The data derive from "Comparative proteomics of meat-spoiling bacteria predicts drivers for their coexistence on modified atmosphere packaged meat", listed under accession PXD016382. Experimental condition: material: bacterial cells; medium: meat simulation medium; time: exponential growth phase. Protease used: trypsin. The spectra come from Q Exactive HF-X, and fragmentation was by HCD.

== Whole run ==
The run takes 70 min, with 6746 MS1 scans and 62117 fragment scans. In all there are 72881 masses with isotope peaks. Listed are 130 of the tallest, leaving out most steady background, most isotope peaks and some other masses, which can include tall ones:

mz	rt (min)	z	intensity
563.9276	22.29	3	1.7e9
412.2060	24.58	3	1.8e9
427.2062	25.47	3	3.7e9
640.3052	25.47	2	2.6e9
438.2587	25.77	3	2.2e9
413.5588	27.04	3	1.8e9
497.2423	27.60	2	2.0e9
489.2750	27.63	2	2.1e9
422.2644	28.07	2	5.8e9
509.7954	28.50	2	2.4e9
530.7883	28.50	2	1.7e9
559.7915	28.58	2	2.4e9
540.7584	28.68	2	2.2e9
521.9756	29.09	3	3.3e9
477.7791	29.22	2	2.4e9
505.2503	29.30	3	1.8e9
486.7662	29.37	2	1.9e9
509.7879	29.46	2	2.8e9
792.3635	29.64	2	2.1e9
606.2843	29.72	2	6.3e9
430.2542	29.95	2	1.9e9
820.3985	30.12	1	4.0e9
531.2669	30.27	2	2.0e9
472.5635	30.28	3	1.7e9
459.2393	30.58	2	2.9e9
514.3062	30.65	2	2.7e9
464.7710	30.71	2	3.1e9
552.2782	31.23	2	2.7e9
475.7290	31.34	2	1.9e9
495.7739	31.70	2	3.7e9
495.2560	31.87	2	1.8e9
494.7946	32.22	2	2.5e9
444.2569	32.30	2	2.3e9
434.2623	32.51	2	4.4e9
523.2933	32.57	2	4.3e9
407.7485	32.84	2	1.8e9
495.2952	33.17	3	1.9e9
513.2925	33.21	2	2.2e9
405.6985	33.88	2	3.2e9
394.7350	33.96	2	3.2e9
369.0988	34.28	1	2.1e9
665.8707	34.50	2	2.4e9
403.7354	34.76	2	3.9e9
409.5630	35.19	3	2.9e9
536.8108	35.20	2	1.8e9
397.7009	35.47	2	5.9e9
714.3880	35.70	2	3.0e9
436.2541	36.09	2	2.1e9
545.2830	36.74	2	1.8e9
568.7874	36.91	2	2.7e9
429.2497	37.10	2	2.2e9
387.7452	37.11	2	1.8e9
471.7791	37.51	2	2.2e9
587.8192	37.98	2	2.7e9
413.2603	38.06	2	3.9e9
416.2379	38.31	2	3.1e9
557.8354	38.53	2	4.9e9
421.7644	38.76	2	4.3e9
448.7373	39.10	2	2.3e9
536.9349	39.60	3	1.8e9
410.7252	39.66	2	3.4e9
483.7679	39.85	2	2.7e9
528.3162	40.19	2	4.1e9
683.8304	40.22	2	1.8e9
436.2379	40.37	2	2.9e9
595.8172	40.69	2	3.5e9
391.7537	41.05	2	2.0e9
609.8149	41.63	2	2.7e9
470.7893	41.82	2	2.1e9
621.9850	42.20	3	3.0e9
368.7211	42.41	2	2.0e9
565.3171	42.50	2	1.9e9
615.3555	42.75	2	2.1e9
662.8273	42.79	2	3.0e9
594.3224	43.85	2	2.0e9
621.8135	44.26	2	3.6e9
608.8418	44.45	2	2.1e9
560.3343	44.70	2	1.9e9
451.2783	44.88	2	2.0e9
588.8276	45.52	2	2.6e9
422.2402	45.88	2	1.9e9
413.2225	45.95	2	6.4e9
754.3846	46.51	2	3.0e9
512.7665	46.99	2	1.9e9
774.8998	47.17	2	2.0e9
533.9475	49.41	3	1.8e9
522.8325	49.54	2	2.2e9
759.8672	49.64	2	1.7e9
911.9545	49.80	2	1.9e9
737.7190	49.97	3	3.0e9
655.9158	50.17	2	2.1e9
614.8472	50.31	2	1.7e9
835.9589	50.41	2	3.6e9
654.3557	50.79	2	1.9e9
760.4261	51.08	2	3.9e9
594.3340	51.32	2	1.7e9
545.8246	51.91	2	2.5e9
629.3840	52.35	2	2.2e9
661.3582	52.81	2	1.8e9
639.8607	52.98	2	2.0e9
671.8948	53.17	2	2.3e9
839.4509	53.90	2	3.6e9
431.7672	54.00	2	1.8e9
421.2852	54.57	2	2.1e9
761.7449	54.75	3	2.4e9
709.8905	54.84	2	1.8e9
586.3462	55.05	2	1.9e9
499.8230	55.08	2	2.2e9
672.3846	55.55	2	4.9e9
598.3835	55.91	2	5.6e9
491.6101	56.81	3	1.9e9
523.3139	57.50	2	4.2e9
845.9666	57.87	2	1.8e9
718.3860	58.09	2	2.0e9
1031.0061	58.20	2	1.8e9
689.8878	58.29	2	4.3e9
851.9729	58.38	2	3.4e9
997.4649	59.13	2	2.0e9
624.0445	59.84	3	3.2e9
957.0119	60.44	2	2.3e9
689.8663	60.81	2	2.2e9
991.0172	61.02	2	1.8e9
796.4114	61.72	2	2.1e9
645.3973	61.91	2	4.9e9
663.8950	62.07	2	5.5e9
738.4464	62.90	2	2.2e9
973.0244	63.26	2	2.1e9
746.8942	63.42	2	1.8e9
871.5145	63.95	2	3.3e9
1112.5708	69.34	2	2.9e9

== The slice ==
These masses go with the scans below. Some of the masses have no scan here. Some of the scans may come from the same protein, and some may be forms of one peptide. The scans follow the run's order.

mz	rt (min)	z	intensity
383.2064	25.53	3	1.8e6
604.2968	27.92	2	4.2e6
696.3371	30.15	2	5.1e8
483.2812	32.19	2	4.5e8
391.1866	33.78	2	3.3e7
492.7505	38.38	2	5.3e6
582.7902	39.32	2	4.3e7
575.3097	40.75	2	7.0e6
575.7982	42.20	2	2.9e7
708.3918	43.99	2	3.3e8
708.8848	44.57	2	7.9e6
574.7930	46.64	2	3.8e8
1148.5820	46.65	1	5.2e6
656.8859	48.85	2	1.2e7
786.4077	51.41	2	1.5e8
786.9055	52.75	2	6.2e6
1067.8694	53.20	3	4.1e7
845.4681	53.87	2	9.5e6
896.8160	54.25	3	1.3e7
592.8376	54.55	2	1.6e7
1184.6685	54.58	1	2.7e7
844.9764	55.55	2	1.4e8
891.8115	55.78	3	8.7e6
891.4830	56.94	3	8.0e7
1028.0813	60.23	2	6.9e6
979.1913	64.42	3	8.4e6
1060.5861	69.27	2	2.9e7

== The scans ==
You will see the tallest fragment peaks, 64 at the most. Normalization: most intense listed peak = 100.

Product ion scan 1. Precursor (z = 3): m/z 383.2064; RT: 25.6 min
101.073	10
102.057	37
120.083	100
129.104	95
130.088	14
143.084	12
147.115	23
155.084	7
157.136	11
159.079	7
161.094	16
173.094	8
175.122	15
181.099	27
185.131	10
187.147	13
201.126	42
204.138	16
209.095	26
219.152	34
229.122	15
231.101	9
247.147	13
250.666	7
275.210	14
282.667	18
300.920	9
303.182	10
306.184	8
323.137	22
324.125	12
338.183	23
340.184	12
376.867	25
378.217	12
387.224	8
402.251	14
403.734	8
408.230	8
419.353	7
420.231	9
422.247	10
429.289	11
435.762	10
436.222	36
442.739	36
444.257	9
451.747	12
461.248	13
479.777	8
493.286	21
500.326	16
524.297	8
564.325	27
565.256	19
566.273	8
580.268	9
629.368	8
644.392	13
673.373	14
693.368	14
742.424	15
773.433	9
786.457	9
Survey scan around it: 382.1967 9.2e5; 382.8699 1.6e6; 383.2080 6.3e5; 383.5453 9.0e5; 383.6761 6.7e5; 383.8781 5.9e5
Suggested sequence: QPDLEAAM(ox)KK as its M+1 isotope
Match probability: 99%
Alternatives: nothing close
From: Probable manganese-dependent inorganic pyrophosphatase (ppaC, A0A7Z8CX59)
Peak identities: 129.104 -> y1-H2O, 102.057 -> E immonium, 436.222 -> b4-H2O, 564.325 -> y5, 209.095 -> b2-NH3, 376.867 -> parent-H2O 3+, 338.183 -> y6-H2O 2+, 147.115 -> y1, 323.137 -> b3-H2O, 493.286 -> y4, 282.667 -> y5 2+, 500.326 -> y5-CH4SO, 130.088 -> y1-NH3, 693.368 -> y6, 275.210 -> y2, 461.248 -> y8 2+, 247.147 -> y4 2+, 340.184 -> y9 3+, 324.125 -> b3-NH3, 429.289 -> y4-CH4SO, 422.247 -> y3, 101.073 -> a1, 629.368 -> y6-CH4SO, 403.734 -> y7 2+, 250.666 -> y5-CH4SO 2+

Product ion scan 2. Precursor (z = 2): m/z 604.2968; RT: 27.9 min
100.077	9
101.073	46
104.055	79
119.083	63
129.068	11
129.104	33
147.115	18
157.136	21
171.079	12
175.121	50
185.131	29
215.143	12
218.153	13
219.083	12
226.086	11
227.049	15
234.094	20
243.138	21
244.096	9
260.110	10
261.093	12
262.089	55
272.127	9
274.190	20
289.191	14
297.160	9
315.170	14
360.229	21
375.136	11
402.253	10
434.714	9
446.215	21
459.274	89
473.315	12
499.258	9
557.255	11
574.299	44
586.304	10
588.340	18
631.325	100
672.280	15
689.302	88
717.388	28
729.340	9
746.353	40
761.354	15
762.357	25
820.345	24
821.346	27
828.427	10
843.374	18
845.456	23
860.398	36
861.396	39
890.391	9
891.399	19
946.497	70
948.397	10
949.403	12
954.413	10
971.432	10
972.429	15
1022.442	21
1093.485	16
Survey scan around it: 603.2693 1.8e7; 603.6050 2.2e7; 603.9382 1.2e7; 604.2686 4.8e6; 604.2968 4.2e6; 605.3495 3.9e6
Suggested sequence: TC(cam)TQEDIAAAK
Match probability: 99%
Alternatives: nothing close
From: Probable manganese-dependent inorganic pyrophosphatase (ppaC, A0A7Z8CX59)
Peak identities: 946.497 -> y9, 262.089 -> b2, 101.073 -> Q immonium, 129.104 -> y1-H2O, 717.388 -> y7, 360.229 -> y4, 234.094 -> a2, 588.340 -> y6, 147.115 -> y1, 972.429 -> b9-H2O, 289.191 -> y3, 218.153 -> y2, 473.315 -> y5, 828.427 -> y8-NH3

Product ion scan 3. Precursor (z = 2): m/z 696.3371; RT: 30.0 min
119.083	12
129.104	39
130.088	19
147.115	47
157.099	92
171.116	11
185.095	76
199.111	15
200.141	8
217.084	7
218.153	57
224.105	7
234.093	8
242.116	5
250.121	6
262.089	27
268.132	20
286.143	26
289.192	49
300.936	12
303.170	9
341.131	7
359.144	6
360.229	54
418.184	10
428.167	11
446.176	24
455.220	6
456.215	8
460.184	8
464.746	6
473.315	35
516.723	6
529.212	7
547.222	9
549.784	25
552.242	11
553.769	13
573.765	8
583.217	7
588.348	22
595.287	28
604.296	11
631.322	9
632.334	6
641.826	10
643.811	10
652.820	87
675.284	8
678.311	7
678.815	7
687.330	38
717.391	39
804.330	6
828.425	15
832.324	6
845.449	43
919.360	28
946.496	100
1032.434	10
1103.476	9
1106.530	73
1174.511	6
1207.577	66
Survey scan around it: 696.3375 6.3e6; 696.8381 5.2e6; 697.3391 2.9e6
Compared with scan 2, the neutral mass is about 184.08 Da heavier. The peaks in common include scan 2's y1, y2, y3, y4, y5, y6, y7 and y9. Moved by the same mass: that scan's b2 to 446.176 (b4 here).
Suggested sequence: SPTC(cam)TQEDIAAAK
Match probability: 99%
Alternatives: nothing close
From: Probable manganese-dependent inorganic pyrophosphatase (ppaC, A0A7Z8CX59)
Peak identities: 946.496 -> y9, 157.099 -> a2, 652.820 -> y12 2+, 185.095 -> b2, 1106.530 -> y10, 1207.577 -> y11, 218.153 -> y2, 360.229 -> y4, 289.192 -> y3, 147.115 -> y1, 845.449 -> y8, 717.391 -> y7, 129.104 -> y1-H2O, 687.330 -> parent-H2O 2+, 473.315 -> y5, 595.287 -> y11-H2O 2+, 919.360 -> b8, 262.089 -> TC(cam) internal, 286.143 -> b3, 446.176 -> b4, 588.348 -> y6, 268.132 -> b3-H2O, 130.088 -> y1-NH3, 828.425 -> y8-NH3, 199.111 -> PT internal, 553.769 -> y10 2+, 428.167 -> b4-H2O, 604.296 -> y11 2+, 171.116 -> PT-CO internal, 418.184 -> a4, 643.811 -> y12-H2O 2+, 547.222 -> b5, 1103.476 -> b10, 200.141 -> y2-H2O, 234.093 -> TC(cam)-CO internal, 675.284 -> b6, 341.131 -> PTC(cam)-H2O internal, 529.212 -> b5-H2O, 804.330 -> b7, 359.144 -> PTC(cam) internal, 1174.511 -> b11, 464.746 -> y9-H2O 2+

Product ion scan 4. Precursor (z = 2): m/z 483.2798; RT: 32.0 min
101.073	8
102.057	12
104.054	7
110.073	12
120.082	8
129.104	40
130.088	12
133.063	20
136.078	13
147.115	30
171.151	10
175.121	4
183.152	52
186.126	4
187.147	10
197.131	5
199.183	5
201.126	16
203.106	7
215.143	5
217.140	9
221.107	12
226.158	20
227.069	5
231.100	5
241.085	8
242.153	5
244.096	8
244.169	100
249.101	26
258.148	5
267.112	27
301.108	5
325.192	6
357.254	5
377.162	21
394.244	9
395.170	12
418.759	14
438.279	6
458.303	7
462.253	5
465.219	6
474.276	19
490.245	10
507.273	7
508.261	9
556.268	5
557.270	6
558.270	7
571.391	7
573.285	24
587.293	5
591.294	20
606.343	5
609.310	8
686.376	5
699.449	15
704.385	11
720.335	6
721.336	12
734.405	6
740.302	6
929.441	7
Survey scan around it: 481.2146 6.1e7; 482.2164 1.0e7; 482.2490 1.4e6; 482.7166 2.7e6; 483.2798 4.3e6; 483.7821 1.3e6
Suggested sequence: EHQITIPK
Match probability: 99%
Alternatives: nothing close
From: Probable manganese-dependent inorganic pyrophosphatase (ppaC, A0A7Z8CX59)
Peak identities: 244.169 -> y2, 129.104 -> y1-H2O, 147.115 -> y1, 267.112 -> b2, 249.101 -> b2-H2O, 377.162 -> b3-H2O, 591.294 -> b5-H2O, 226.158 -> y2-H2O, 474.276 -> parent-H2O 2+, 699.449 -> y6, 418.759 -> y7 2+, 395.170 -> b3, 130.088 -> y1-NH3, 110.073 -> H immonium, 102.057 -> a1, 704.385 -> b6-H2O, 187.147 -> IT-CO internal, 490.245 -> b4-H2O, 508.261 -> b4, 101.073 -> Q immonium, 609.310 -> b5, 571.391 -> y5, 458.303 -> y4, 242.153 -> QI internal, 215.143 -> IT internal, 197.131 -> IT-H2O internal, 357.254 -> y3

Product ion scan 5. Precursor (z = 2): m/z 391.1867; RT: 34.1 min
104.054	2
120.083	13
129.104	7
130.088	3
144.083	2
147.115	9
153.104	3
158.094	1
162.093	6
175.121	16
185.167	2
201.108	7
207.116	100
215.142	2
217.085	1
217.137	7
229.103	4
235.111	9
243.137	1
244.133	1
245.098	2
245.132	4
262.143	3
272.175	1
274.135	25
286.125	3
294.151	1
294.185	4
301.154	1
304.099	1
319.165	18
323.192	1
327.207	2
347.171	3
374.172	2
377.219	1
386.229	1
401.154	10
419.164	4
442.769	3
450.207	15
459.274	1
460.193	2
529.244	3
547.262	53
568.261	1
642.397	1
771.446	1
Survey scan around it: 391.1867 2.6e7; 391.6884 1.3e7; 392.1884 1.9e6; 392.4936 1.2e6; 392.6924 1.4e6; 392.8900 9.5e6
Suggested sequence: SFPMGDK
Match probability: 99%
Alternatives: nothing close
From: Probable manganese-dependent inorganic pyrophosphatase (ppaC, A0A7Z8CX59)
Peak identities: 207.116 -> a2, 547.262 -> y5, 274.135 -> y5 2+, 319.165 -> y3, 450.207 -> y4, 120.083 -> F immonium, 401.154 -> PMGD internal, 147.115 -> y1, 235.111 -> b2, 217.137 -> FP-CO internal, 129.104 -> y1-H2O, 201.108 -> PM-CO internal, 229.103 -> PM internal, 245.132 -> FP internal, 130.088 -> y1-NH3, 286.125 -> PMG internal, 262.143 -> y2, 104.054 -> M immonium, 304.099 -> MGD internal, 244.133 -> y2-H2O, 301.154 -> y3-H2O

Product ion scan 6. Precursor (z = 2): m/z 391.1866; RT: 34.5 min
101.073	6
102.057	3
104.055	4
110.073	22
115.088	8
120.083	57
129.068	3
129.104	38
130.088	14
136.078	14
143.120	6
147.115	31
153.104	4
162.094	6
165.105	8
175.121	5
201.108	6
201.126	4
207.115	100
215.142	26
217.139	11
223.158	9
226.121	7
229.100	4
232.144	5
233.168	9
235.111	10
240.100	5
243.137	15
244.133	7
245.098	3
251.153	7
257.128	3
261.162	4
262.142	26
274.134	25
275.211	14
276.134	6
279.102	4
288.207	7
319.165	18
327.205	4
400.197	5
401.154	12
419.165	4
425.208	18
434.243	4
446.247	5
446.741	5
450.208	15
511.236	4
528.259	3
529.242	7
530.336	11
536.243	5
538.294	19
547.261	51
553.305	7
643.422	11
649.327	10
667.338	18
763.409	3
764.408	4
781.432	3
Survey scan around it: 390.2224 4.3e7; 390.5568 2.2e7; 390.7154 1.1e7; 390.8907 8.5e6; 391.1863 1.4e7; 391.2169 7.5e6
The same precursor as scan 5 and at about the same time. Recurring here: scan 5's b2, y1, y2, y3, y4, y5 and y5 2+.
Suggested sequence: SFPMGDK
Match probability: 98%
Alternatives: nothing close
From: Probable manganese-dependent inorganic pyrophosphatase (ppaC, A0A7Z8CX59)
Peak identities: 207.115 -> a2, 120.083 -> F immonium, 547.261 -> y5, 129.104 -> y1-H2O, 147.115 -> y1, 262.142 -> y2, 274.134 -> y5 2+, 319.165 -> y3, 450.208 -> y4, 130.088 -> y1-NH3, 401.154 -> PMGD internal, 235.111 -> b2, 244.133 -> y2-H2O, 104.055 -> M immonium

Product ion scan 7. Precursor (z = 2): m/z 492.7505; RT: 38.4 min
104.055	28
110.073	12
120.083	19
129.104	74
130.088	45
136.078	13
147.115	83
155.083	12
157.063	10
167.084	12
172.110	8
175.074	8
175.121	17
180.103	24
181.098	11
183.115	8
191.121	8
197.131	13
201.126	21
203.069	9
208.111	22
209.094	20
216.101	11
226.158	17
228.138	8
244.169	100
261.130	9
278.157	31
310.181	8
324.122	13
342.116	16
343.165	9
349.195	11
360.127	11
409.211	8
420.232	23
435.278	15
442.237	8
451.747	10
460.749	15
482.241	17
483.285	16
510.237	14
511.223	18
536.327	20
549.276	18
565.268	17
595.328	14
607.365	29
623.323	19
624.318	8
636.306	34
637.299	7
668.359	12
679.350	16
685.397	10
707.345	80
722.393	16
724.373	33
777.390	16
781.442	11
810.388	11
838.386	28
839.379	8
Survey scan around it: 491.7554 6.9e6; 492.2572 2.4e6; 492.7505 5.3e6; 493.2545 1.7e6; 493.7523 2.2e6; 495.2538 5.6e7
Suggested sequence: QPD(-h2o)LEAAMK
Match probability: 40%
Alternatives: QPDLE(-h2o)AAMK 5%; another sequence or form 55%
Same sequence; the site is what is uncertain.
From: Probable manganese-dependent inorganic pyrophosphatase (ppaC, A0A7Z8CX59), if the peptide is right
Peak identities under the best match: 147.115 -> y1, 707.345 -> b7, 129.104 -> y1-H2O, 130.088 -> y1-NH3, 636.306 -> b6, 278.157 -> y2, 838.386 -> b8, 104.055 -> M immonium, 420.232 -> y4, 208.111 -> b2-H2O, 209.094 -> b2-NH3, 549.276 -> y5, 565.268 -> b5, 679.350 -> a7, 810.388 -> a8, 349.195 -> y3, 261.130 -> y2-NH3

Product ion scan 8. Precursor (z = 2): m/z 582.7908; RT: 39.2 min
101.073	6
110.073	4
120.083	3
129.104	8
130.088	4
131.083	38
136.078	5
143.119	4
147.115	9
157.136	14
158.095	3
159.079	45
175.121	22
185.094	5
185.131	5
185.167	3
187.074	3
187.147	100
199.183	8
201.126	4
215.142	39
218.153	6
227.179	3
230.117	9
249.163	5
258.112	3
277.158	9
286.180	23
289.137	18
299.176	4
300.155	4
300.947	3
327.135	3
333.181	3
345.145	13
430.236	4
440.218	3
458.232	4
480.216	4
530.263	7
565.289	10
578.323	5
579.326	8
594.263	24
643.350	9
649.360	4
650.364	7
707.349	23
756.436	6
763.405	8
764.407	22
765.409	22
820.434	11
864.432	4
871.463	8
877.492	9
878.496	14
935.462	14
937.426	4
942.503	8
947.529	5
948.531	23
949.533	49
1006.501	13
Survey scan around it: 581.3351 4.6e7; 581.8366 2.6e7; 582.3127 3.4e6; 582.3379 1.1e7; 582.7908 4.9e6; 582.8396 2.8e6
Suggested sequence: SAADLLNM(ox)DAK
Match probability: 99%
Alternatives: nothing close
From: Probable manganese-dependent inorganic pyrophosphatase (ppaC, A0A7Z8CX59)
Peak identities: 159.079 -> b2, 131.083 -> a2, 594.263 -> y5, 707.349 -> y6, 935.462 -> y8, 345.145 -> b4, 1006.501 -> y9, 820.434 -> y7, 643.350 -> y6-CH4SO, 230.117 -> b3, 147.115 -> y1, 942.503 -> y9-CH4SO, 129.104 -> y1-H2O, 871.463 -> y8-CH4SO, 530.263 -> y10-H2O 2+, 756.436 -> y7-CH4SO, 218.153 -> y2, 480.216 -> y4, 130.088 -> y1-NH3, 201.126 -> y2-NH3, 458.232 -> b5, 430.236 -> a5, 327.135 -> b4-H2O, 333.181 -> y3, 258.112 -> AAD internal, 440.218 -> b5-H2O
Likely co-fragmented peptide: TIAINAGSSSLK, 2+, precursor 581.34. Ions: 215.142 -> b2, 286.180 -> b3, 578.323 -> y6, 649.360 -> y7, 763.405 -> y8, 947.529 -> y10

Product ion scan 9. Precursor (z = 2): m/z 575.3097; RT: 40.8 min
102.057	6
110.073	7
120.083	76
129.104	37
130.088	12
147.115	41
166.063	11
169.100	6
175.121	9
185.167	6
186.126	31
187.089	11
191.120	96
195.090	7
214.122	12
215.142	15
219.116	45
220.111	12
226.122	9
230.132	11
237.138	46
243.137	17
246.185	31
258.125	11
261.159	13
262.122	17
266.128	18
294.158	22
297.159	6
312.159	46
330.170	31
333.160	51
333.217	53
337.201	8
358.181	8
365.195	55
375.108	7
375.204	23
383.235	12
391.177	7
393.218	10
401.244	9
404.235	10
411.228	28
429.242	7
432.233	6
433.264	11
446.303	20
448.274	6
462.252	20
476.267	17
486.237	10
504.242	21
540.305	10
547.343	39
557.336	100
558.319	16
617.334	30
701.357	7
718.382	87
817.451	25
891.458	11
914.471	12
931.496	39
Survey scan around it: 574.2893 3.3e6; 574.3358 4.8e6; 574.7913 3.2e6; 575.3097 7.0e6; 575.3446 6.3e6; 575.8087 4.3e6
Suggested sequence: AFNVTLENNK
Match probability: 99%
Alternatives: nothing close
From: Probable manganese-dependent inorganic pyrophosphatase (ppaC, A0A7Z8CX59)
Peak identities: 191.120 -> a2, 718.382 -> y6, 120.083 -> F immonium, 333.160 -> b3, 219.116 -> b2, 147.115 -> y1, 931.496 -> y8, 129.104 -> y1-H2O, 617.334 -> y5, 817.451 -> y7, 375.204 -> y3, 261.159 -> y2, 914.471 -> y8-NH3, 130.088 -> y1-NH3, 486.237 -> y4-H2O, 404.235 -> a4, 358.181 -> y3-NH3, 701.357 -> y6-NH3, 432.233 -> b4, 102.057 -> E immonium

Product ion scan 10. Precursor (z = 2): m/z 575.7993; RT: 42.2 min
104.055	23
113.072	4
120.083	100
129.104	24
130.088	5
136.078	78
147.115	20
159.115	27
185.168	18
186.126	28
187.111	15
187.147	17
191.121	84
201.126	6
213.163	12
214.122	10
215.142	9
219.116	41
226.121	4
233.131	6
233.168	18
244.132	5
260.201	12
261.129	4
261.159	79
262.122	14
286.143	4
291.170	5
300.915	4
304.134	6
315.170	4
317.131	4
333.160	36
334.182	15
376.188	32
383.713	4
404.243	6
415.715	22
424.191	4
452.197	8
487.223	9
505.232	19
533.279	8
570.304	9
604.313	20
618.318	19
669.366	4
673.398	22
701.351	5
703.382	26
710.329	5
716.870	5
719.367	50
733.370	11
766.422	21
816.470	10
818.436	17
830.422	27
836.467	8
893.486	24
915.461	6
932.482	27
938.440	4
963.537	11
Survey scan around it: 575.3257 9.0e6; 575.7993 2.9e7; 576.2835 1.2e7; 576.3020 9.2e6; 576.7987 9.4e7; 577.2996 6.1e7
Against scan 9, this peptide measures about 0.98 Da heavier. Shared peaks include that scan's b2, b3, y1 and y2. Moved by the same mass: that scan's y3 to 376.188, y5 to 618.318, y6 to 719.367, y7 to 818.436, y8 to 932.482.
Suggested sequence: AFNVTLEN(deam)NK
Match probability: 98%
Alternatives: nothing close
From: Probable manganese-dependent inorganic pyrophosphatase (ppaC, A0A7Z8CX59)
Peak identities: 120.083 -> F immonium, 191.121 -> a2, 261.159 -> y2, 719.367 -> y6, 219.116 -> b2, 333.160 -> b3, 376.188 -> y3, 186.126 -> NV-CO internal, 932.482 -> y8, 129.104 -> y1-H2O, 147.115 -> y1, 618.318 -> y5, 505.232 -> y4, 818.436 -> y7, 187.147 -> TL-CO internal, 262.122 -> FN internal, 214.122 -> NV internal, 215.142 -> TL internal, 487.223 -> y4-H2O, 533.279 -> b5, 915.461 -> y8-NH3, 201.126 -> VT internal, 130.088 -> y1-NH3, 244.132 -> y2-NH3, 701.351 -> y6-H2O, 315.170 -> NVT internal

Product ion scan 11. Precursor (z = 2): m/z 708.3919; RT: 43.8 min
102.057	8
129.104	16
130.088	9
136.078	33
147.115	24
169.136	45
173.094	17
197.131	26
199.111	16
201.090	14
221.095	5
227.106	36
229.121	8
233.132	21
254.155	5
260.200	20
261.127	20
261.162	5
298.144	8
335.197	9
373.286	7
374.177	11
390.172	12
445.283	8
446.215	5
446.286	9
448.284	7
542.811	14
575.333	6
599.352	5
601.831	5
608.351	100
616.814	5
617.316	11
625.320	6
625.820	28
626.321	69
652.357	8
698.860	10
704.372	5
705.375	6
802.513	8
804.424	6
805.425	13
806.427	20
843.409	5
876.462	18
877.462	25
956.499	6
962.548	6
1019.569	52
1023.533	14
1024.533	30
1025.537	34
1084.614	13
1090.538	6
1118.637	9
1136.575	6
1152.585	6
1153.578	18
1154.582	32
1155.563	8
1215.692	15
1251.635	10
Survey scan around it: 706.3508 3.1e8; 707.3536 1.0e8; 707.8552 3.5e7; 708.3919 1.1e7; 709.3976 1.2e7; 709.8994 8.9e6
Suggested sequence: AEPVGC(cam)TNTIILK
Match probability: 99%
Alternatives: nothing close
From: Probable manganese-dependent inorganic pyrophosphatase (ppaC, A0A7Z8CX59)
Peak identities: 608.351 -> y11 2+, 1019.569 -> y9, 147.115 -> y1, 260.200 -> y2, 173.094 -> a2, 129.104 -> y1-H2O, 1215.692 -> y11, 201.090 -> b2, 1118.637 -> y10, 130.088 -> y1-NH3, 802.513 -> y7, 102.057 -> E immonium, 298.144 -> b3, 373.286 -> y3, 962.548 -> y8, 254.155 -> PVG internal

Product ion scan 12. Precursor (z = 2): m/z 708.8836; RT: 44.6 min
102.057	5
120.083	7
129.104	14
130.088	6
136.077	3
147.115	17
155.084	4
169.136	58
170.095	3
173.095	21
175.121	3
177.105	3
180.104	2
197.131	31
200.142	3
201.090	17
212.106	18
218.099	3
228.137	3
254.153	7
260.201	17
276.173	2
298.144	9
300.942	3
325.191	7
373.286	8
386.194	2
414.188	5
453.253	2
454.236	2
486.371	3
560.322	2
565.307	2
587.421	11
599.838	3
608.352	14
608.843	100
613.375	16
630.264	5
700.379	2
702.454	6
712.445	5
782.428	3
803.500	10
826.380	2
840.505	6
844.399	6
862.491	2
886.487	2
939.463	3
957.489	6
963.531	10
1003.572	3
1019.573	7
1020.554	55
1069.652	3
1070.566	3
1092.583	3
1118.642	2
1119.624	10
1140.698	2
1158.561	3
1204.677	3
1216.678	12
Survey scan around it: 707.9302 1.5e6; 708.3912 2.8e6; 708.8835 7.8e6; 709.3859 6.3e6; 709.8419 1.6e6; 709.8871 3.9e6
Compared with scan 11, this peptide measures about 0.98 Da heavier. Recurring here: scan 11's b2, b3, y1, y2 and y3. Shifted by that mass: that scan's y7 to 803.500, y8 to 963.531, y9 to 1020.554, y10 to 1119.624, y11 to 1216.678.
Suggested sequence: AEPVGC(cam)TN(deam)TIILK
Match probability: 99%
Alternatives: nothing close
From: Probable manganese-dependent inorganic pyrophosphatase (ppaC, A0A7Z8CX59)
Peak identities: 608.843 -> y11 2+, 169.136 -> PV-CO internal, 1020.554 -> y9, 197.131 -> PV internal, 173.095 -> a2, 201.090 -> b2, 260.201 -> y2, 147.115 -> y1, 129.104 -> y1-H2O, 1216.678 -> y11, 587.421 -> y5, 1119.624 -> y10, 963.531 -> y8, 803.500 -> y7, 298.144 -> b3, 373.286 -> y3, 254.153 -> PVG internal, 702.454 -> y6, 130.088 -> y1-NH3, 630.264 -> PVGC(cam)TN(deam) internal, 102.057 -> E immonium, 414.188 -> PVGC(cam) internal, 599.838 -> y11-H2O 2+, 486.371 -> y4, 454.236 -> b5

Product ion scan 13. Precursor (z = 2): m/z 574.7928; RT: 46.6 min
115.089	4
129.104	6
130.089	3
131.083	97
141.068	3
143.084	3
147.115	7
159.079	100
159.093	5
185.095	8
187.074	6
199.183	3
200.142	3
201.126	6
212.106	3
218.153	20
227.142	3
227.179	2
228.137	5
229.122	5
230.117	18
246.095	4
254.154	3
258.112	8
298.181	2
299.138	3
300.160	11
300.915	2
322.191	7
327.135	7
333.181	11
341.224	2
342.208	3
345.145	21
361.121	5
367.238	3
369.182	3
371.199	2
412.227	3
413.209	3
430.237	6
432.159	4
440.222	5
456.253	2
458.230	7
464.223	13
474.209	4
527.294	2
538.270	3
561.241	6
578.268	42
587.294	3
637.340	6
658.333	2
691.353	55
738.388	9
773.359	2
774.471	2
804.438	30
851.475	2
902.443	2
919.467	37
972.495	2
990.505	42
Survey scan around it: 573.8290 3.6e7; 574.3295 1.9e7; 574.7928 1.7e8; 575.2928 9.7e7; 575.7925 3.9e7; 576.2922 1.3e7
Relative to scan 8, this peptide measures about 16.00 Da lighter. Shared peaks include scan 8's b2, b3, b4, b5, y1, y2 and y3. Moved by the same mass: that scan's y4 to 464.223, y5 to 578.268, y6 to 691.353, y7 to 804.438, y8 to 919.467.
Suggested sequence: SAADLLNMDAK
Match probability: 99%
Alternatives: nothing close
From: Probable manganese-dependent inorganic pyrophosphatase (ppaC, A0A7Z8CX59)
Peak identities: 159.079 -> b2, 131.083 -> a2, 691.353 -> y6, 578.268 -> y5, 990.505 -> y9, 919.467 -> y8, 804.438 -> y7, 345.145 -> b4, 218.153 -> y2, 230.117 -> b3, 464.223 -> y4, 300.160 -> ADL internal, 333.181 -> y3, 258.112 -> AAD internal, 147.115 -> y1, 327.135 -> b4-H2O, 458.230 -> b5, 129.104 -> y1-H2O, 187.074 -> AD internal, 430.237 -> a5, 561.241 -> y5-NH3, 201.126 -> y2-NH3, 440.222 -> b5-H2O, 229.122 -> DL internal, 228.137 -> LN internal, 361.121 -> NMD internal, 474.209 -> LNMD internal, 115.089 -> AA-CO internal, 246.095 -> NM internal, 432.159 -> NMDA internal, 143.084 -> AA internal, 130.089 -> y1-NH3, 199.183 -> LL-CO internal, 342.208 -> DLL internal, 200.142 -> y2-H2O, 212.106 -> b3-H2O, 141.068 -> b2-H2O, 456.253 -> DLLN internal, 341.224 -> LLN internal, 227.179 -> LL internal, 972.495 -> y9-H2O, 371.199 -> AADL internal, 902.443 -> y8-NH3

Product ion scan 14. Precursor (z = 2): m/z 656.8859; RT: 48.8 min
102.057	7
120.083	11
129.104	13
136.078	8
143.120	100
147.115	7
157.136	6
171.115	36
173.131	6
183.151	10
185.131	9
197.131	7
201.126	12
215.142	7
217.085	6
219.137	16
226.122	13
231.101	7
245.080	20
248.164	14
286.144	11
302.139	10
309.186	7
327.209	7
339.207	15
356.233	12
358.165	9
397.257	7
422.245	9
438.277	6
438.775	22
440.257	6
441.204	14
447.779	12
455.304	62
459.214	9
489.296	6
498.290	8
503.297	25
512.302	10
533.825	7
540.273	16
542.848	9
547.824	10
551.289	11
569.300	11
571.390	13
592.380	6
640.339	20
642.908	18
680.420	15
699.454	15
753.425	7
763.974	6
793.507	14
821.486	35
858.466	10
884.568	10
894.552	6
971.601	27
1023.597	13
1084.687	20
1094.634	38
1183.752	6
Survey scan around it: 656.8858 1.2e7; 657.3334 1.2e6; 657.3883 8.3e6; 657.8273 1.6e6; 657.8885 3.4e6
Suggested sequence: KQVVPQLTEALS
Match probability: 99%
Alternatives: nothing close
From: Probable manganese-dependent inorganic pyrophosphatase (ppaC, A0A7Z8CX59)
Peak identities: 455.304 -> b4, 1094.634 -> b10, 503.297 -> b9-H2O 2+, 438.775 -> b8-H2O 2+, 640.339 -> PQLTEA internal, 219.137 -> y2, 339.207 -> b3-NH3, 680.420 -> b6, 793.507 -> b7, 1023.597 -> b9, 356.233 -> b3, 447.779 -> b8 2+, 201.126 -> y2-H2O, 569.300 -> PQLTE internal, 858.466 -> y8, 547.824 -> b10 2+, 302.139 -> TEA internal, 512.302 -> b9 2+, 397.257 -> b7 2+, 327.209 -> QVV internal, 102.057 -> E immonium, 894.552 -> b8, 438.277 -> b4-NH3, 440.257 -> PQLT internal

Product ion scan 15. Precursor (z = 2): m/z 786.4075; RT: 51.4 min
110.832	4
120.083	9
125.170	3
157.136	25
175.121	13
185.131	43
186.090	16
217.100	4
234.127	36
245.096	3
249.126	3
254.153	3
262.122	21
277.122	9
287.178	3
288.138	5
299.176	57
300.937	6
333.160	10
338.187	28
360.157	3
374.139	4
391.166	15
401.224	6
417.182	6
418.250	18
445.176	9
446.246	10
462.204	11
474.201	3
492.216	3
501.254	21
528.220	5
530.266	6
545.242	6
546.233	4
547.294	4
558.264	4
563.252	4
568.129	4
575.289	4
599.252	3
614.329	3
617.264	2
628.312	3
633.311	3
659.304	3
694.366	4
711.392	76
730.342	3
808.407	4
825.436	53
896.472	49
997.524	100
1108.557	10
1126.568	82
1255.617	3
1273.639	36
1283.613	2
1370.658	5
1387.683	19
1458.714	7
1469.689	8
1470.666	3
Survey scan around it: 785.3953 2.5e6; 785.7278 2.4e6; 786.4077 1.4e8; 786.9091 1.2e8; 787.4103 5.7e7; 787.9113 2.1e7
Suggested sequence: IANFETANPLYYR
Match probability: 99%
Alternatives: nothing close
From: Probable manganese-dependent inorganic pyrophosphatase (ppaC, A0A7Z8CX59)
Peak identities: 997.524 -> y8, 1126.568 -> y9, 711.392 -> y5, 299.176 -> b3, 825.436 -> y6, 896.472 -> y7, 185.131 -> b2, 234.127 -> NF-CO internal, 1273.639 -> y10, 338.187 -> y2, 157.136 -> a2, 501.254 -> y3, 262.122 -> NF internal, 1387.683 -> y11, 418.250 -> a4, 186.090 -> AN internal, 391.166 -> NFE internal, 175.121 -> y1, 462.204 -> ANFE internal, 1108.557 -> y9-H2O, 333.160 -> ANF internal, 446.246 -> b4, 120.083 -> F immonium, 277.122 -> FE internal, 1458.714 -> y12, 1370.658 -> y11-NH3, 808.407 -> y6-NH3, 547.294 -> a5, 558.264 -> b5-NH3, 694.366 -> y5-NH3, 575.289 -> b5, 492.216 -> NFET internal, 1255.617 -> y10-H2O, 628.312 -> y10-H2O 2+, 249.126 -> FE-CO internal

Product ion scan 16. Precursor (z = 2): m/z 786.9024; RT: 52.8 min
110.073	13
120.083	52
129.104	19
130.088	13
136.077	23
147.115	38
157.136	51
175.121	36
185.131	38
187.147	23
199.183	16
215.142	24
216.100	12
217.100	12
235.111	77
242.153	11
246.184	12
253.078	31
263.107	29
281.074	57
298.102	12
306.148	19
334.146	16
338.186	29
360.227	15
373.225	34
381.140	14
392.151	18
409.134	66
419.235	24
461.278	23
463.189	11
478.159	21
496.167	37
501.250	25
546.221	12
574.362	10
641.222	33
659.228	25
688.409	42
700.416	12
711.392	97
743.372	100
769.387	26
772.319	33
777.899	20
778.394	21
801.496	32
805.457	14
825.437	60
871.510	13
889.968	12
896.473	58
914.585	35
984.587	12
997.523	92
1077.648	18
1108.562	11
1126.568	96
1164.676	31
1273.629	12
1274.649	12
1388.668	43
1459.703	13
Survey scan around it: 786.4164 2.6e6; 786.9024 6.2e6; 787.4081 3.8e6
Against scan 15, this peptide measures about 0.99 Da heavier. The peaks in common include that scan's y2, y3, y5, y6, y7, y8, y9 and y10. Shifted by that mass: that scan's y11 to 1388.668, y12 to 1459.703.
Suggested sequence: IAN(deam)FETANPLYYR
Match probability: 99%
Alternatives: nothing close
From: Probable manganese-dependent inorganic pyrophosphatase (ppaC, A0A7Z8CX59)
Peak identities: 711.392 -> y5, 1126.568 -> y9, 997.523 -> y8, 825.437 -> y6, 896.473 -> y7, 120.083 -> F immonium, 157.136 -> a2, 1388.668 -> y11, 185.131 -> b2, 175.121 -> y1, 338.186 -> y2, 501.250 -> y3, 136.077 -> Y immonium, 778.394 -> parent-H2O 2+ iso1, 777.899 -> parent-H2O 2+, 392.151 -> N(deam)FE internal, 334.146 -> AN(deam)F internal, 1459.703 -> y12, 1273.629 -> y10, 1108.562 -> y9-H2O, 463.189 -> AN(deam)FE internal

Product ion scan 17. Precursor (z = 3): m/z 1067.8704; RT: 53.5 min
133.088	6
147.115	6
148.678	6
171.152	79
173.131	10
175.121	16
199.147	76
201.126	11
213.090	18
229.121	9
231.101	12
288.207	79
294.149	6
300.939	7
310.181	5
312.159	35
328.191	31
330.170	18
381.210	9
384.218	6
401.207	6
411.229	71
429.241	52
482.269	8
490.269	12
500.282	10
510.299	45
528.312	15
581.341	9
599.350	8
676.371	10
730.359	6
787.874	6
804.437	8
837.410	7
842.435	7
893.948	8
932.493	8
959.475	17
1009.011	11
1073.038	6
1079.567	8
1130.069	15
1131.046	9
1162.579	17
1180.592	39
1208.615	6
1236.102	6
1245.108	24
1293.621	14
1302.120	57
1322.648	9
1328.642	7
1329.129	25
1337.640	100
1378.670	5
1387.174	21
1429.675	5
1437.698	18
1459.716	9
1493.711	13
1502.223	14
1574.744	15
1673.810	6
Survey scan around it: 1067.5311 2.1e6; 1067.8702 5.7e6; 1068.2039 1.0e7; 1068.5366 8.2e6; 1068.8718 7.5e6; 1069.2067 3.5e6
Suggested sequence: VVETVANETNQVMLVDHNEFQQSVSDIR
Match probability: 99%
Alternatives: nothing close
From: Probable manganese-dependent inorganic pyrophosphatase (ppaC, A0A7Z8CX59)
Peak identities: 1337.640 -> y23 2+, 171.152 -> a2, 288.207 -> y2, 199.147 -> b2, 411.229 -> b4-H2O, 1302.120 -> y22 2+, 429.241 -> b4, 510.299 -> b5-H2O, 1180.592 -> y20 2+, 312.159 -> VET-H2O internal, 328.191 -> b3, 1329.129 -> y23-NH3 2+, 1245.108 -> y21 2+, 1387.174 -> y24 2+, 1437.698 -> y25 2+, 330.170 -> VET internal, 213.090 -> ET-H2O internal, 959.475 -> y16 2+, 175.121 -> y1, 1130.069 -> y19 2+, 1574.744 -> y13, 528.312 -> b5, 1502.223 -> y26 2+, 1293.621 -> y22-NH3 2+, 1493.711 -> y26-NH3 2+, 231.101 -> ET internal, 490.269 -> y4, 1009.011 -> y17 2+, 201.126 -> TV internal, 173.131 -> TV-CO internal, 676.371 -> y6, 1322.648 -> y11, 229.121 -> VE internal, 1459.716 -> y12, 581.341 -> b6-H2O, 893.948 -> y15 2+, 1079.567 -> y9, 599.350 -> b6, 932.493 -> y8, 804.437 -> y7, 842.435 -> b8, 837.410 -> y14 2+, 1328.642 -> y23-H2O 2+, 787.874 -> y13 2+, 730.359 -> y12 2+, 1236.102 -> y21-H2O 2+, 1673.810 -> y14, 1073.038 -> y18 2+, 401.207 -> ETVA internal, 1208.615 -> y10, 1378.670 -> y24-NH3 2+, 310.181 -> b3-H2O

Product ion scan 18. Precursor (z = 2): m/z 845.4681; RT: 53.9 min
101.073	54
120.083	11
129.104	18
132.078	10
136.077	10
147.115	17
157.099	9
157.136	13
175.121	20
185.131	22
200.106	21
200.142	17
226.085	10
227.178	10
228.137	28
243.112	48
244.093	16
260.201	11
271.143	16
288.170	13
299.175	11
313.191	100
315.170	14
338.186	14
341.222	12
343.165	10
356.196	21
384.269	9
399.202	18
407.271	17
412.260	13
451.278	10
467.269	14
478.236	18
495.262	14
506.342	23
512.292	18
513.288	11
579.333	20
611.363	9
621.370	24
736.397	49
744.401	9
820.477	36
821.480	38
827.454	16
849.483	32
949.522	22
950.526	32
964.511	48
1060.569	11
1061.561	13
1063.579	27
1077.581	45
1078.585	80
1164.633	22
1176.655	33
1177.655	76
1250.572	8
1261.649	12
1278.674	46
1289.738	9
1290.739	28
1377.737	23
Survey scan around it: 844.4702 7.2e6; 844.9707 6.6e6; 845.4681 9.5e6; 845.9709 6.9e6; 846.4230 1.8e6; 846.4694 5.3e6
Suggested sequence: IAQVNTVDIN(deam)DVFIK
Match probability: 99%
Alternatives: nothing close
From: Probable manganese-dependent inorganic pyrophosphatase (ppaC, A0A7Z8CX59)
Peak identities: 313.191 -> b3, 101.073 -> Q immonium, 736.397 -> y6, 964.511 -> y8, 1278.674 -> y11, 849.483 -> y7, 1063.579 -> y9, 621.370 -> y5, 506.342 -> y4, 1377.737 -> y12, 185.131 -> b2, 1164.633 -> y10, 129.104 -> y1-H2O, 407.271 -> y3, 147.115 -> y1, 315.170 -> VNT internal, 157.136 -> a2, 412.260 -> b4, 1261.649 -> y11-NH3, 120.083 -> F immonium, 299.175 -> AQV internal, 260.201 -> y2, 744.401 -> y13-H2O 2+

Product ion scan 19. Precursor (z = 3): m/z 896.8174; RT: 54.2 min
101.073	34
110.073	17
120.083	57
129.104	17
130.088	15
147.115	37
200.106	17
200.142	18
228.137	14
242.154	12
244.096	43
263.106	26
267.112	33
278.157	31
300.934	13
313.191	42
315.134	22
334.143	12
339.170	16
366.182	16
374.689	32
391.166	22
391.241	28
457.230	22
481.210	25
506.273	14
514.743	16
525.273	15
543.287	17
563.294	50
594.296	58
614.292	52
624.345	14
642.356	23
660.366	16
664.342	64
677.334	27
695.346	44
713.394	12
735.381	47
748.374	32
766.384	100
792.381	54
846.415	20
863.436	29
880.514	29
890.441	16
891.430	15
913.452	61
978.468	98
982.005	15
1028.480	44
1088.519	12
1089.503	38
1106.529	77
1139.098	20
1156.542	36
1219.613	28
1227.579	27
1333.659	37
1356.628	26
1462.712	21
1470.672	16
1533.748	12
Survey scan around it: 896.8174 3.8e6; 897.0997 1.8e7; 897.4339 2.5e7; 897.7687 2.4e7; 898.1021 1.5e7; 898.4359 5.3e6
Suggested sequence: IAQVNTVDINDVFIKQPDLEAAM(ox)K
Match probability: 60%
Alternatives: another sequence or form 40%
From: Probable manganese-dependent inorganic pyrophosphatase (ppaC, A0A7Z8CX59), if the peptide is right
Peak identities: 120.083 -> F immonium, 695.346 -> y12-NH3 2+, 313.191 -> b3, 147.115 -> y1, 890.441 -> y8, 982.005 -> y17 2+, 130.088 -> y1-NH3

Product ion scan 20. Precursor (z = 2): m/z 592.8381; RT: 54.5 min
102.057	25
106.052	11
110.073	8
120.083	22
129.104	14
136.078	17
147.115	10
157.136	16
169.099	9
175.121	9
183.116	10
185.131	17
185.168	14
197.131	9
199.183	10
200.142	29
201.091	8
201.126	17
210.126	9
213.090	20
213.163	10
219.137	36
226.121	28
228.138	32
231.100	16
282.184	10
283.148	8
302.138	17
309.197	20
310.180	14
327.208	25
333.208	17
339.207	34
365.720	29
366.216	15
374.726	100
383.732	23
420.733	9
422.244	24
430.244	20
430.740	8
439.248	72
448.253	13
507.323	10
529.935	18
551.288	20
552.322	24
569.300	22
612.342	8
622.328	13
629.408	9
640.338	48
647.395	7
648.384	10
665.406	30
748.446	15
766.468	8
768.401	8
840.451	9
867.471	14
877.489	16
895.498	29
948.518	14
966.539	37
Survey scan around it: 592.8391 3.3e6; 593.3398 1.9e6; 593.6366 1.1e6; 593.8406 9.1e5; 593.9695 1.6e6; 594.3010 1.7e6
Compared with scan 14, the neutral mass is about 128.10 Da lighter. Shared peaks include scan 14's y2. Moved by the same mass: that scan's b3 to 228.138 (b2 here), b4 to 327.208 (b3 here), b6 to 552.322 (b5 here), b7 to 665.406 (b6 here), b9 to 895.498 (b8 here).
Suggested sequence: QVVPQLTEALS
Match probability: 99%
Alternatives: nothing close
From: Probable manganese-dependent inorganic pyrophosphatase (ppaC, A0A7Z8CX59)
Peak identities: 640.338 -> PQLTEA internal, 966.539 -> b9, 219.137 -> y2, 339.207 -> PQL internal, 228.138 -> b2, 665.406 -> b6, 200.142 -> a2, 895.498 -> b8, 102.057 -> E immonium, 327.208 -> b3, 552.322 -> b5, 569.300 -> PQLTE internal, 309.197 -> b3-H2O, 302.138 -> TEA internal, 201.126 -> y2-H2O, 877.489 -> b8-H2O, 748.446 -> b7-H2O, 310.180 -> b3-NH3, 106.052 -> y1, 648.384 -> b6-NH3, 210.126 -> b2-H2O, 840.451 -> y8-H2O, 647.395 -> b6-H2O

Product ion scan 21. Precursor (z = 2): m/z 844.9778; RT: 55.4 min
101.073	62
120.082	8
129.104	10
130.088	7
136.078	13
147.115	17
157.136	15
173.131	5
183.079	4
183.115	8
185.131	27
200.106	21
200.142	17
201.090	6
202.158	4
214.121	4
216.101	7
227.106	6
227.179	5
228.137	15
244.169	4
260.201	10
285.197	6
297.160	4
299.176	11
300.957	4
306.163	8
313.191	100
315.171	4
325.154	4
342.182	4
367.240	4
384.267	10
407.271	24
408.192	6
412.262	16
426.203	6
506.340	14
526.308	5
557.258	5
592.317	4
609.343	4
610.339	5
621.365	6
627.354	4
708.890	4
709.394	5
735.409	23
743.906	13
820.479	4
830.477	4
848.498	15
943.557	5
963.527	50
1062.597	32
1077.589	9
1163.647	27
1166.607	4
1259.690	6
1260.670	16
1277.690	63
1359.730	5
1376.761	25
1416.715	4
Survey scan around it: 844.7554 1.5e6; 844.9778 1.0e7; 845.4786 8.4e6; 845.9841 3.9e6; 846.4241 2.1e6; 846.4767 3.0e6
Compared with scan 18, the neutral mass is about 0.98 Da lighter. The peaks in common include that scan's b2, b3, b4, y1, y2, y3, y4 and y5. Moved by the same mass: scan 18's y6 to 735.409, y7 to 848.498, y8 to 963.527, y9 to 1062.597, y10 to 1163.647.
Suggested sequence: IAQVNTVDINDVFIK
Match probability: 99%
Alternatives: nothing close
From: Probable manganese-dependent inorganic pyrophosphatase (ppaC, A0A7Z8CX59)
Peak identities: 313.191 -> b3, 1277.690 -> y11, 101.073 -> Q immonium, 963.527 -> y8, 1062.597 -> y9, 185.131 -> b2, 1163.647 -> y10, 1376.761 -> y12, 407.271 -> y3, 735.409 -> y6, 200.106 -> AQ internal, 200.142 -> QV-CO internal, 147.115 -> y1, 412.262 -> b4, 1260.670 -> y11-NH3, 157.136 -> a2, 228.137 -> QV internal, 848.498 -> y7, 506.340 -> y4, 743.906 -> y13-H2O 2+, 299.176 -> AQV internal, 384.267 -> a4, 129.104 -> y1-H2O, 260.201 -> y2, 120.082 -> F immonium, 130.088 -> y1-NH3, 216.101 -> NT internal, 621.365 -> y5, 1259.690 -> y11-H2O, 285.197 -> a3, 526.308 -> b5, 1359.730 -> y12-NH3, 709.394 -> b7-NH3, 627.354 -> b6, 609.343 -> b6-H2O, 214.121 -> VN internal, 315.171 -> VNT internal, 342.182 -> QVN internal, 297.160 -> VNT-H2O internal

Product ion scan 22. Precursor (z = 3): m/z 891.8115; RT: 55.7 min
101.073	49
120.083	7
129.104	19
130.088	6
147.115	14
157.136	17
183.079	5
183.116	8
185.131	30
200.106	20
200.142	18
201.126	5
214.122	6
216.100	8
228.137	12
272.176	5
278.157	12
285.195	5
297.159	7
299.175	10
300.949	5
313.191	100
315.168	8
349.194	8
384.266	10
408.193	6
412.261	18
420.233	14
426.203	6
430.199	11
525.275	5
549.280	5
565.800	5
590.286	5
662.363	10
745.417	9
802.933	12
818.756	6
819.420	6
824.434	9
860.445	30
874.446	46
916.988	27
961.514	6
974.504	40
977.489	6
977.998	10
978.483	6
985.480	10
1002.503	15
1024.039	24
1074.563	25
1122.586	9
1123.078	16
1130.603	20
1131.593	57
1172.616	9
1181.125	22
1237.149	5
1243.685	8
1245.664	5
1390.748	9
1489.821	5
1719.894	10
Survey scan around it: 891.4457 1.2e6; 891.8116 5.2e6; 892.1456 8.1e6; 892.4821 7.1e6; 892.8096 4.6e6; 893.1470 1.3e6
Against scan 18, the neutral mass is about 983.49 Da heavier. Shared peaks include that scan's b2, b3, b4 and y1. Shifted by that mass: scan 18's y2 to 1243.685 (y11 here), y3 to 1390.748 (y12 here), y4 to 1489.821 (y13 here), y6 to 1719.894 (y15 here).
Suggested sequence: IAQVNTVDIN(deam)DVFIKQPDLEAAMK
Match probability: 99%
Alternatives: nothing close
From: Probable manganese-dependent inorganic pyrophosphatase (ppaC, A0A7Z8CX59)
Peak identities: 313.191 -> b3, 1131.593 -> y20 2+, 101.073 -> Q immonium, 874.446 -> y8, 974.504 -> y17 2+, 185.131 -> b2, 860.445 -> y15 2+, 916.988 -> y16 2+, 1074.563 -> y19 2+, 1024.039 -> y18 2+, 1181.125 -> y21 2+, 200.106 -> AQ internal, 1130.603 -> y10, 129.104 -> y1-H2O, 412.261 -> b4, 200.142 -> QV-CO internal, 157.136 -> a2, 1123.078 -> y20-NH3 2+, 1002.503 -> y9, 420.233 -> y4, 147.115 -> y1, 278.157 -> y2, 228.137 -> QV internal, 802.933 -> y14 2+, 430.199 -> NTVD internal, 384.266 -> a4, 662.363 -> y6, 1719.894 -> y15, 985.480 -> y9-NH3, 299.175 -> AQV internal, 745.417 -> y13 2+, 1172.616 -> y21-NH3 2+, 1390.748 -> y12, 1122.586 -> y20-H2O 2+, 349.194 -> y3, 216.100 -> NT internal, 1243.685 -> y11, 315.168 -> VNT internal, 183.116 -> TV-H2O internal, 120.083 -> F immonium, 297.159 -> VNT-H2O internal, 130.088 -> y1-NH3, 214.122 -> VN internal, 1489.821 -> y13, 565.800 -> y10 2+, 201.126 -> TV internal, 285.195 -> a3, 549.280 -> y5

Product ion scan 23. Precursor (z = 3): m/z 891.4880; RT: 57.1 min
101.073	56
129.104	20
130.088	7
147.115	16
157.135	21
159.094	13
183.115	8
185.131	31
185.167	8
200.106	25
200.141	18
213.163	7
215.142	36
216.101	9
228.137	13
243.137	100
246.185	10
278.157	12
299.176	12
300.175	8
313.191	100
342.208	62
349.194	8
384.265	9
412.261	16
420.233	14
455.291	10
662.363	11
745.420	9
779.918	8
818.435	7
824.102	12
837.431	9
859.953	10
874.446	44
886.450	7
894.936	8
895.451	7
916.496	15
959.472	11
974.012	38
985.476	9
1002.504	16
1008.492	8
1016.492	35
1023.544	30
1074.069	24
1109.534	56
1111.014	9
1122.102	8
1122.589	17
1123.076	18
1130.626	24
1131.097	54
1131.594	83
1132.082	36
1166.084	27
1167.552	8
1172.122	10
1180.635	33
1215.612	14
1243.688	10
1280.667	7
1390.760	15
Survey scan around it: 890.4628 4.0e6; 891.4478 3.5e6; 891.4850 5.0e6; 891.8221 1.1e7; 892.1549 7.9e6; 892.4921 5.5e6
Against scan 22, the neutral mass is about 0.97 Da lighter. Recurring here: that scan's y3, y4, y6, y8, y9, y11, y12 and y13 2+. Shifted by that mass, divided by the ion's charge: that scan's y15 2+ to 859.953, y16 2+ to 916.496, y17 2+ to 974.012, y18 2+ to 1023.544, y19 2+ to 1074.069.
Suggested sequence: IAQVNTVDINDVFIKQPDLEAAMK
Match probability: 90%
Alternatives: nothing close
From: Probable manganese-dependent inorganic pyrophosphatase (ppaC, A0A7Z8CX59)
Peak identities: 313.191 -> b3, 1131.594 -> y20 2+ iso1, 101.073 -> Q immonium, 1131.097 -> y20 2+, 874.446 -> y8, 974.012 -> y17 2+, 1180.635 -> y21 2+, 185.131 -> b2, 1023.544 -> y18 2+, 1074.069 -> y19 2+, 157.135 -> a2, 129.104 -> y1-H2O, 1122.589 -> y20-NH3 2+, 1002.504 -> y9, 147.115 -> y1, 412.261 -> b4, 1390.760 -> y12, 916.496 -> y16 2+, 420.233 -> y4, 278.157 -> y2, 299.176 -> AQV internal, 662.363 -> y6, 1172.122 -> y21-NH3 2+, 1243.688 -> y11, 859.953 -> y15 2+, 985.476 -> y9-NH3, 384.265 -> a4, 745.420 -> y13 2+, 349.194 -> y3, 130.088 -> y1-NH3

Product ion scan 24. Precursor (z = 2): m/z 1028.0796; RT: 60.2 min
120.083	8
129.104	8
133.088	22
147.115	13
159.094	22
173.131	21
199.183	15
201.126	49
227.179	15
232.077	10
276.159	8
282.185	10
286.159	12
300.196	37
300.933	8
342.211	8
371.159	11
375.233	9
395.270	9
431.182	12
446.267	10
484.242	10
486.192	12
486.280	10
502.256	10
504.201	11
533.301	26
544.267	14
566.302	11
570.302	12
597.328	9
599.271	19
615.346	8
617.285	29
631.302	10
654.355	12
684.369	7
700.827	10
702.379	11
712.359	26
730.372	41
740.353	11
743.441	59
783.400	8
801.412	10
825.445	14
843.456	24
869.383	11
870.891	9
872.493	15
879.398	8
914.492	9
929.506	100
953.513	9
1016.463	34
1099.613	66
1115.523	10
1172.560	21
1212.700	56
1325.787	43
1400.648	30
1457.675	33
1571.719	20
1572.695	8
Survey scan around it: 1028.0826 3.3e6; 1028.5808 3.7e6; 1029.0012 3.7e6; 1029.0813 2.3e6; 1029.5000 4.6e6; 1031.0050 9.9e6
Suggested sequence: ILDSDSVILAVGEPISAVEK
Match probability: 99%
Alternatives: nothing close
From: Probable manganese-dependent inorganic pyrophosphatase (ppaC, A0A7Z8CX59)
Peak identities: 929.506 -> y9, 1099.613 -> y11, 743.441 -> y7, 1212.700 -> y12, 201.126 -> IS internal, 1325.787 -> y13, 730.372 -> b7, 300.196 -> SVI internal, 533.301 -> y5, 712.359 -> b7-H2O, 843.456 -> b8, 173.131 -> IS-CO internal, 199.183 -> a2, 227.179 -> b2, 825.445 -> b8-H2O, 544.267 -> b5, 147.115 -> y1, 431.182 -> LDSD internal, 702.379 -> a7, 282.185 -> SVI-H2O internal, 631.302 -> b6, 446.267 -> y4, 597.328 -> PISAVE internal, 375.233 -> y3, 276.159 -> y2, 129.104 -> y1-H2O

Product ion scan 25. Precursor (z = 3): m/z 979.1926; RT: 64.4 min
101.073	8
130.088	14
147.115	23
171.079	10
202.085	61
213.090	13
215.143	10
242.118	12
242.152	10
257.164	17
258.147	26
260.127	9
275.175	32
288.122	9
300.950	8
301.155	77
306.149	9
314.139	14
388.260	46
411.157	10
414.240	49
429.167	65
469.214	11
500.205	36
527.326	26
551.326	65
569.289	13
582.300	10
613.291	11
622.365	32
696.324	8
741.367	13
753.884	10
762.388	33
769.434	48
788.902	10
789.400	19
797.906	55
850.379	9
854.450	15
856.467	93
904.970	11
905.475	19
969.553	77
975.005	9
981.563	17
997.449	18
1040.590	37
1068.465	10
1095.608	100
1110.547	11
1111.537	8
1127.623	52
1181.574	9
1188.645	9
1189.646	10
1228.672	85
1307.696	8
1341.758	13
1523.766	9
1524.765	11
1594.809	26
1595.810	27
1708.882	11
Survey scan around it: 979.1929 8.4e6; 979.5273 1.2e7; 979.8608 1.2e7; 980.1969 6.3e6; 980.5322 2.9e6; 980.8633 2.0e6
Suggested sequence: SNVLIFGHLNPDTDAITSAISFAYLQK
Match probability: 99%
Alternatives: nothing close
From: Probable manganese-dependent inorganic pyrophosphatase (ppaC, A0A7Z8CX59)
Peak identities: 1095.608 -> b10, 856.467 -> y7, 1228.672 -> y11, 969.553 -> y8, 301.155 -> b3, 551.326 -> y4, 429.167 -> PDTD internal, 202.085 -> b2, 797.906 -> b15 2+, 1127.623 -> y10, 414.240 -> b4, 769.434 -> y6, 388.260 -> y3, 1040.590 -> y9, 500.205 -> PDTDA internal, 762.388 -> b14 2+, 275.175 -> y2, 622.365 -> y5, 1595.810 -> b15 iso1, 258.147 -> y2-NH3, 527.326 -> b5, 1594.809 -> b15, 147.115 -> y1, 789.400 -> b15-NH3 2+, 905.475 -> b17 2+ iso1, 257.164 -> y2-H2O, 981.563 -> b9, 854.450 -> b16 2+, 314.139 -> PDT internal, 130.088 -> y1-NH3, 213.090 -> PD internal, 1341.758 -> y12, 242.118 -> TSA-H2O internal, 469.214 -> SFAY internal, 613.291 -> PDTDAI internal, 904.970 -> b17 2+, 1524.765 -> b14 iso1, 215.143 -> IT internal, 242.152 -> LQ internal, 788.902 -> b15-H2O 2+, 1523.766 -> b14, 975.005 -> b19-H2O 2+, 306.149 -> SFA internal, 288.122 -> TDA internal, 260.127 -> TSA internal, 1307.696 -> b12, 101.073 -> Q immonium

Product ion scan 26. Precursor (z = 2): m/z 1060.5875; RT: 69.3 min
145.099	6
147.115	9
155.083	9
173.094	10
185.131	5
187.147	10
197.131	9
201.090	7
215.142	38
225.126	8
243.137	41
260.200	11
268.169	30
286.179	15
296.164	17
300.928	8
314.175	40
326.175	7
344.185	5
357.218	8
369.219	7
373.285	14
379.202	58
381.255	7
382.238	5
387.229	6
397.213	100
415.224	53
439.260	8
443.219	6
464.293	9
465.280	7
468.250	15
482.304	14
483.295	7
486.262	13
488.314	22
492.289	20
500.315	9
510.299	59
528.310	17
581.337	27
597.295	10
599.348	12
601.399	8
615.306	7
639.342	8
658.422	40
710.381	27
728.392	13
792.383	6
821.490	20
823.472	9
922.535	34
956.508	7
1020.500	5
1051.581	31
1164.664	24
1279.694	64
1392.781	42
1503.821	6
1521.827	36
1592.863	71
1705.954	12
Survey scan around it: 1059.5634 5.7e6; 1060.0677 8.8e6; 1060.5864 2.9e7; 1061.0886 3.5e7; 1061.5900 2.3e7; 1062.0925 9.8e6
Suggested sequence: ELATIAEIDLETYGLDLLK
Match probability: 99%
Alternatives: nothing close
From: Probable manganese-dependent inorganic pyrophosphatase (ppaC, A0A7Z8CX59)
Peak identities: 397.213 -> b4-H2O, 1592.863 -> y14, 1279.694 -> y11, 510.299 -> b5-H2O, 415.224 -> b4, 1392.781 -> y12, 243.137 -> b2, 314.175 -> b3, 658.422 -> y6, 215.142 -> a2, 1521.827 -> y13, 922.535 -> y8, 1051.581 -> y9, 581.337 -> b6-H2O, 710.381 -> b7-H2O, 1164.664 -> y10, 488.314 -> y4, 821.490 -> y7, 296.164 -> b3-H2O, 528.310 -> b5, 286.179 -> a3, 373.285 -> y3, 728.392 -> b7, 599.348 -> b6, 1705.954 -> y15, 260.200 -> y2, 173.094 -> AT internal, 500.315 -> a5, 147.115 -> y1, 823.472 -> b8-H2O, 155.083 -> AT-H2O internal, 601.399 -> y5, 357.218 -> ATIA internal, 225.126 -> b2-H2O, 956.508 -> b9, 201.090 -> AE internal, 326.175 -> LET-H2O internal, 387.229 -> a4, 145.099 -> AT-CO internal, 1503.821 -> y13-H2O, 344.185 -> LET internal, 185.131 -> LA internal

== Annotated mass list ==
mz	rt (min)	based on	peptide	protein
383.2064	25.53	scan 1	QPDLEAAM(ox)KK as its M+1 isotope	ppaC
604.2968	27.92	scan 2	TC(cam)TQEDIAAAK	ppaC
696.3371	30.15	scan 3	SPTC(cam)TQEDIAAAK	ppaC
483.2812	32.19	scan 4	EHQITIPK	ppaC
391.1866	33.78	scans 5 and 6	SFPMGDK	ppaC
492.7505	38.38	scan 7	QPD(-h2o)LEAAMK (only a guess)	ppaC, if the peptide is right
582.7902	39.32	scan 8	SAADLLNM(ox)DAK	ppaC
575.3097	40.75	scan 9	AFNVTLENNK	ppaC
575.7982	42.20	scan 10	AFNVTLEN(deam)NK	ppaC
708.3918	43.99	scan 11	AEPVGC(cam)TNTIILK	ppaC
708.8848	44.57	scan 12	AEPVGC(cam)TN(deam)TIILK	ppaC
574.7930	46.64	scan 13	SAADLLNMDAK	ppaC
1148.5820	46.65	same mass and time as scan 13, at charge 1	SAADLLNMDAK	ppaC
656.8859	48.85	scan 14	KQVVPQLTEALS	ppaC
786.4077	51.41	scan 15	IANFETANPLYYR	ppaC
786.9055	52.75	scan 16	IAN(deam)FETANPLYYR	ppaC
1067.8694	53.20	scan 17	VVETVANETNQVMLVDHNEFQQSVSDIR	ppaC
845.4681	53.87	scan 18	IAQVNTVDIN(deam)DVFIK	ppaC
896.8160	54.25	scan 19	IAQVNTVDINDVFIKQPDLEAAM(ox)K (uncertain)	ppaC, if the peptide is right
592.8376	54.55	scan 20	QVVPQLTEALS	ppaC
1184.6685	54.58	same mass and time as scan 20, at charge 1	QVVPQLTEALS	ppaC
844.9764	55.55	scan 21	IAQVNTVDINDVFIK	ppaC
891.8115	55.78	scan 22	IAQVNTVDIN(deam)DVFIKQPDLEAAMK	ppaC
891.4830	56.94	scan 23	IAQVNTVDINDVFIKQPDLEAAMK	ppaC
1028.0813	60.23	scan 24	ILDSDSVILAVGEPISAVEK	ppaC
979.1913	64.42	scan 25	SNVLIFGHLNPDTDAITSAISFAYLQK	ppaC
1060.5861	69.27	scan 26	ELATIAEIDLETYGLDLLK	ppaC

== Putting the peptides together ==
- Scans 1, 2, 3, 4, 5, 6, 8, 9, 10, 11, 12, 13, 14, 15, 16, 17, 18, 20, 21, 22, 23, 24, 25 and 26: 17 peptides of Probable manganese-dependent inorganic pyrophosphatase (ppaC, A0A7Z8CX59). These scans cover residues 2-28, 60-87, 100-125, 129-136, 155-186, 195-212, 216-240, 253-282 and 293-304 of its 304 residues. Scans 7 and 19 may belong here too.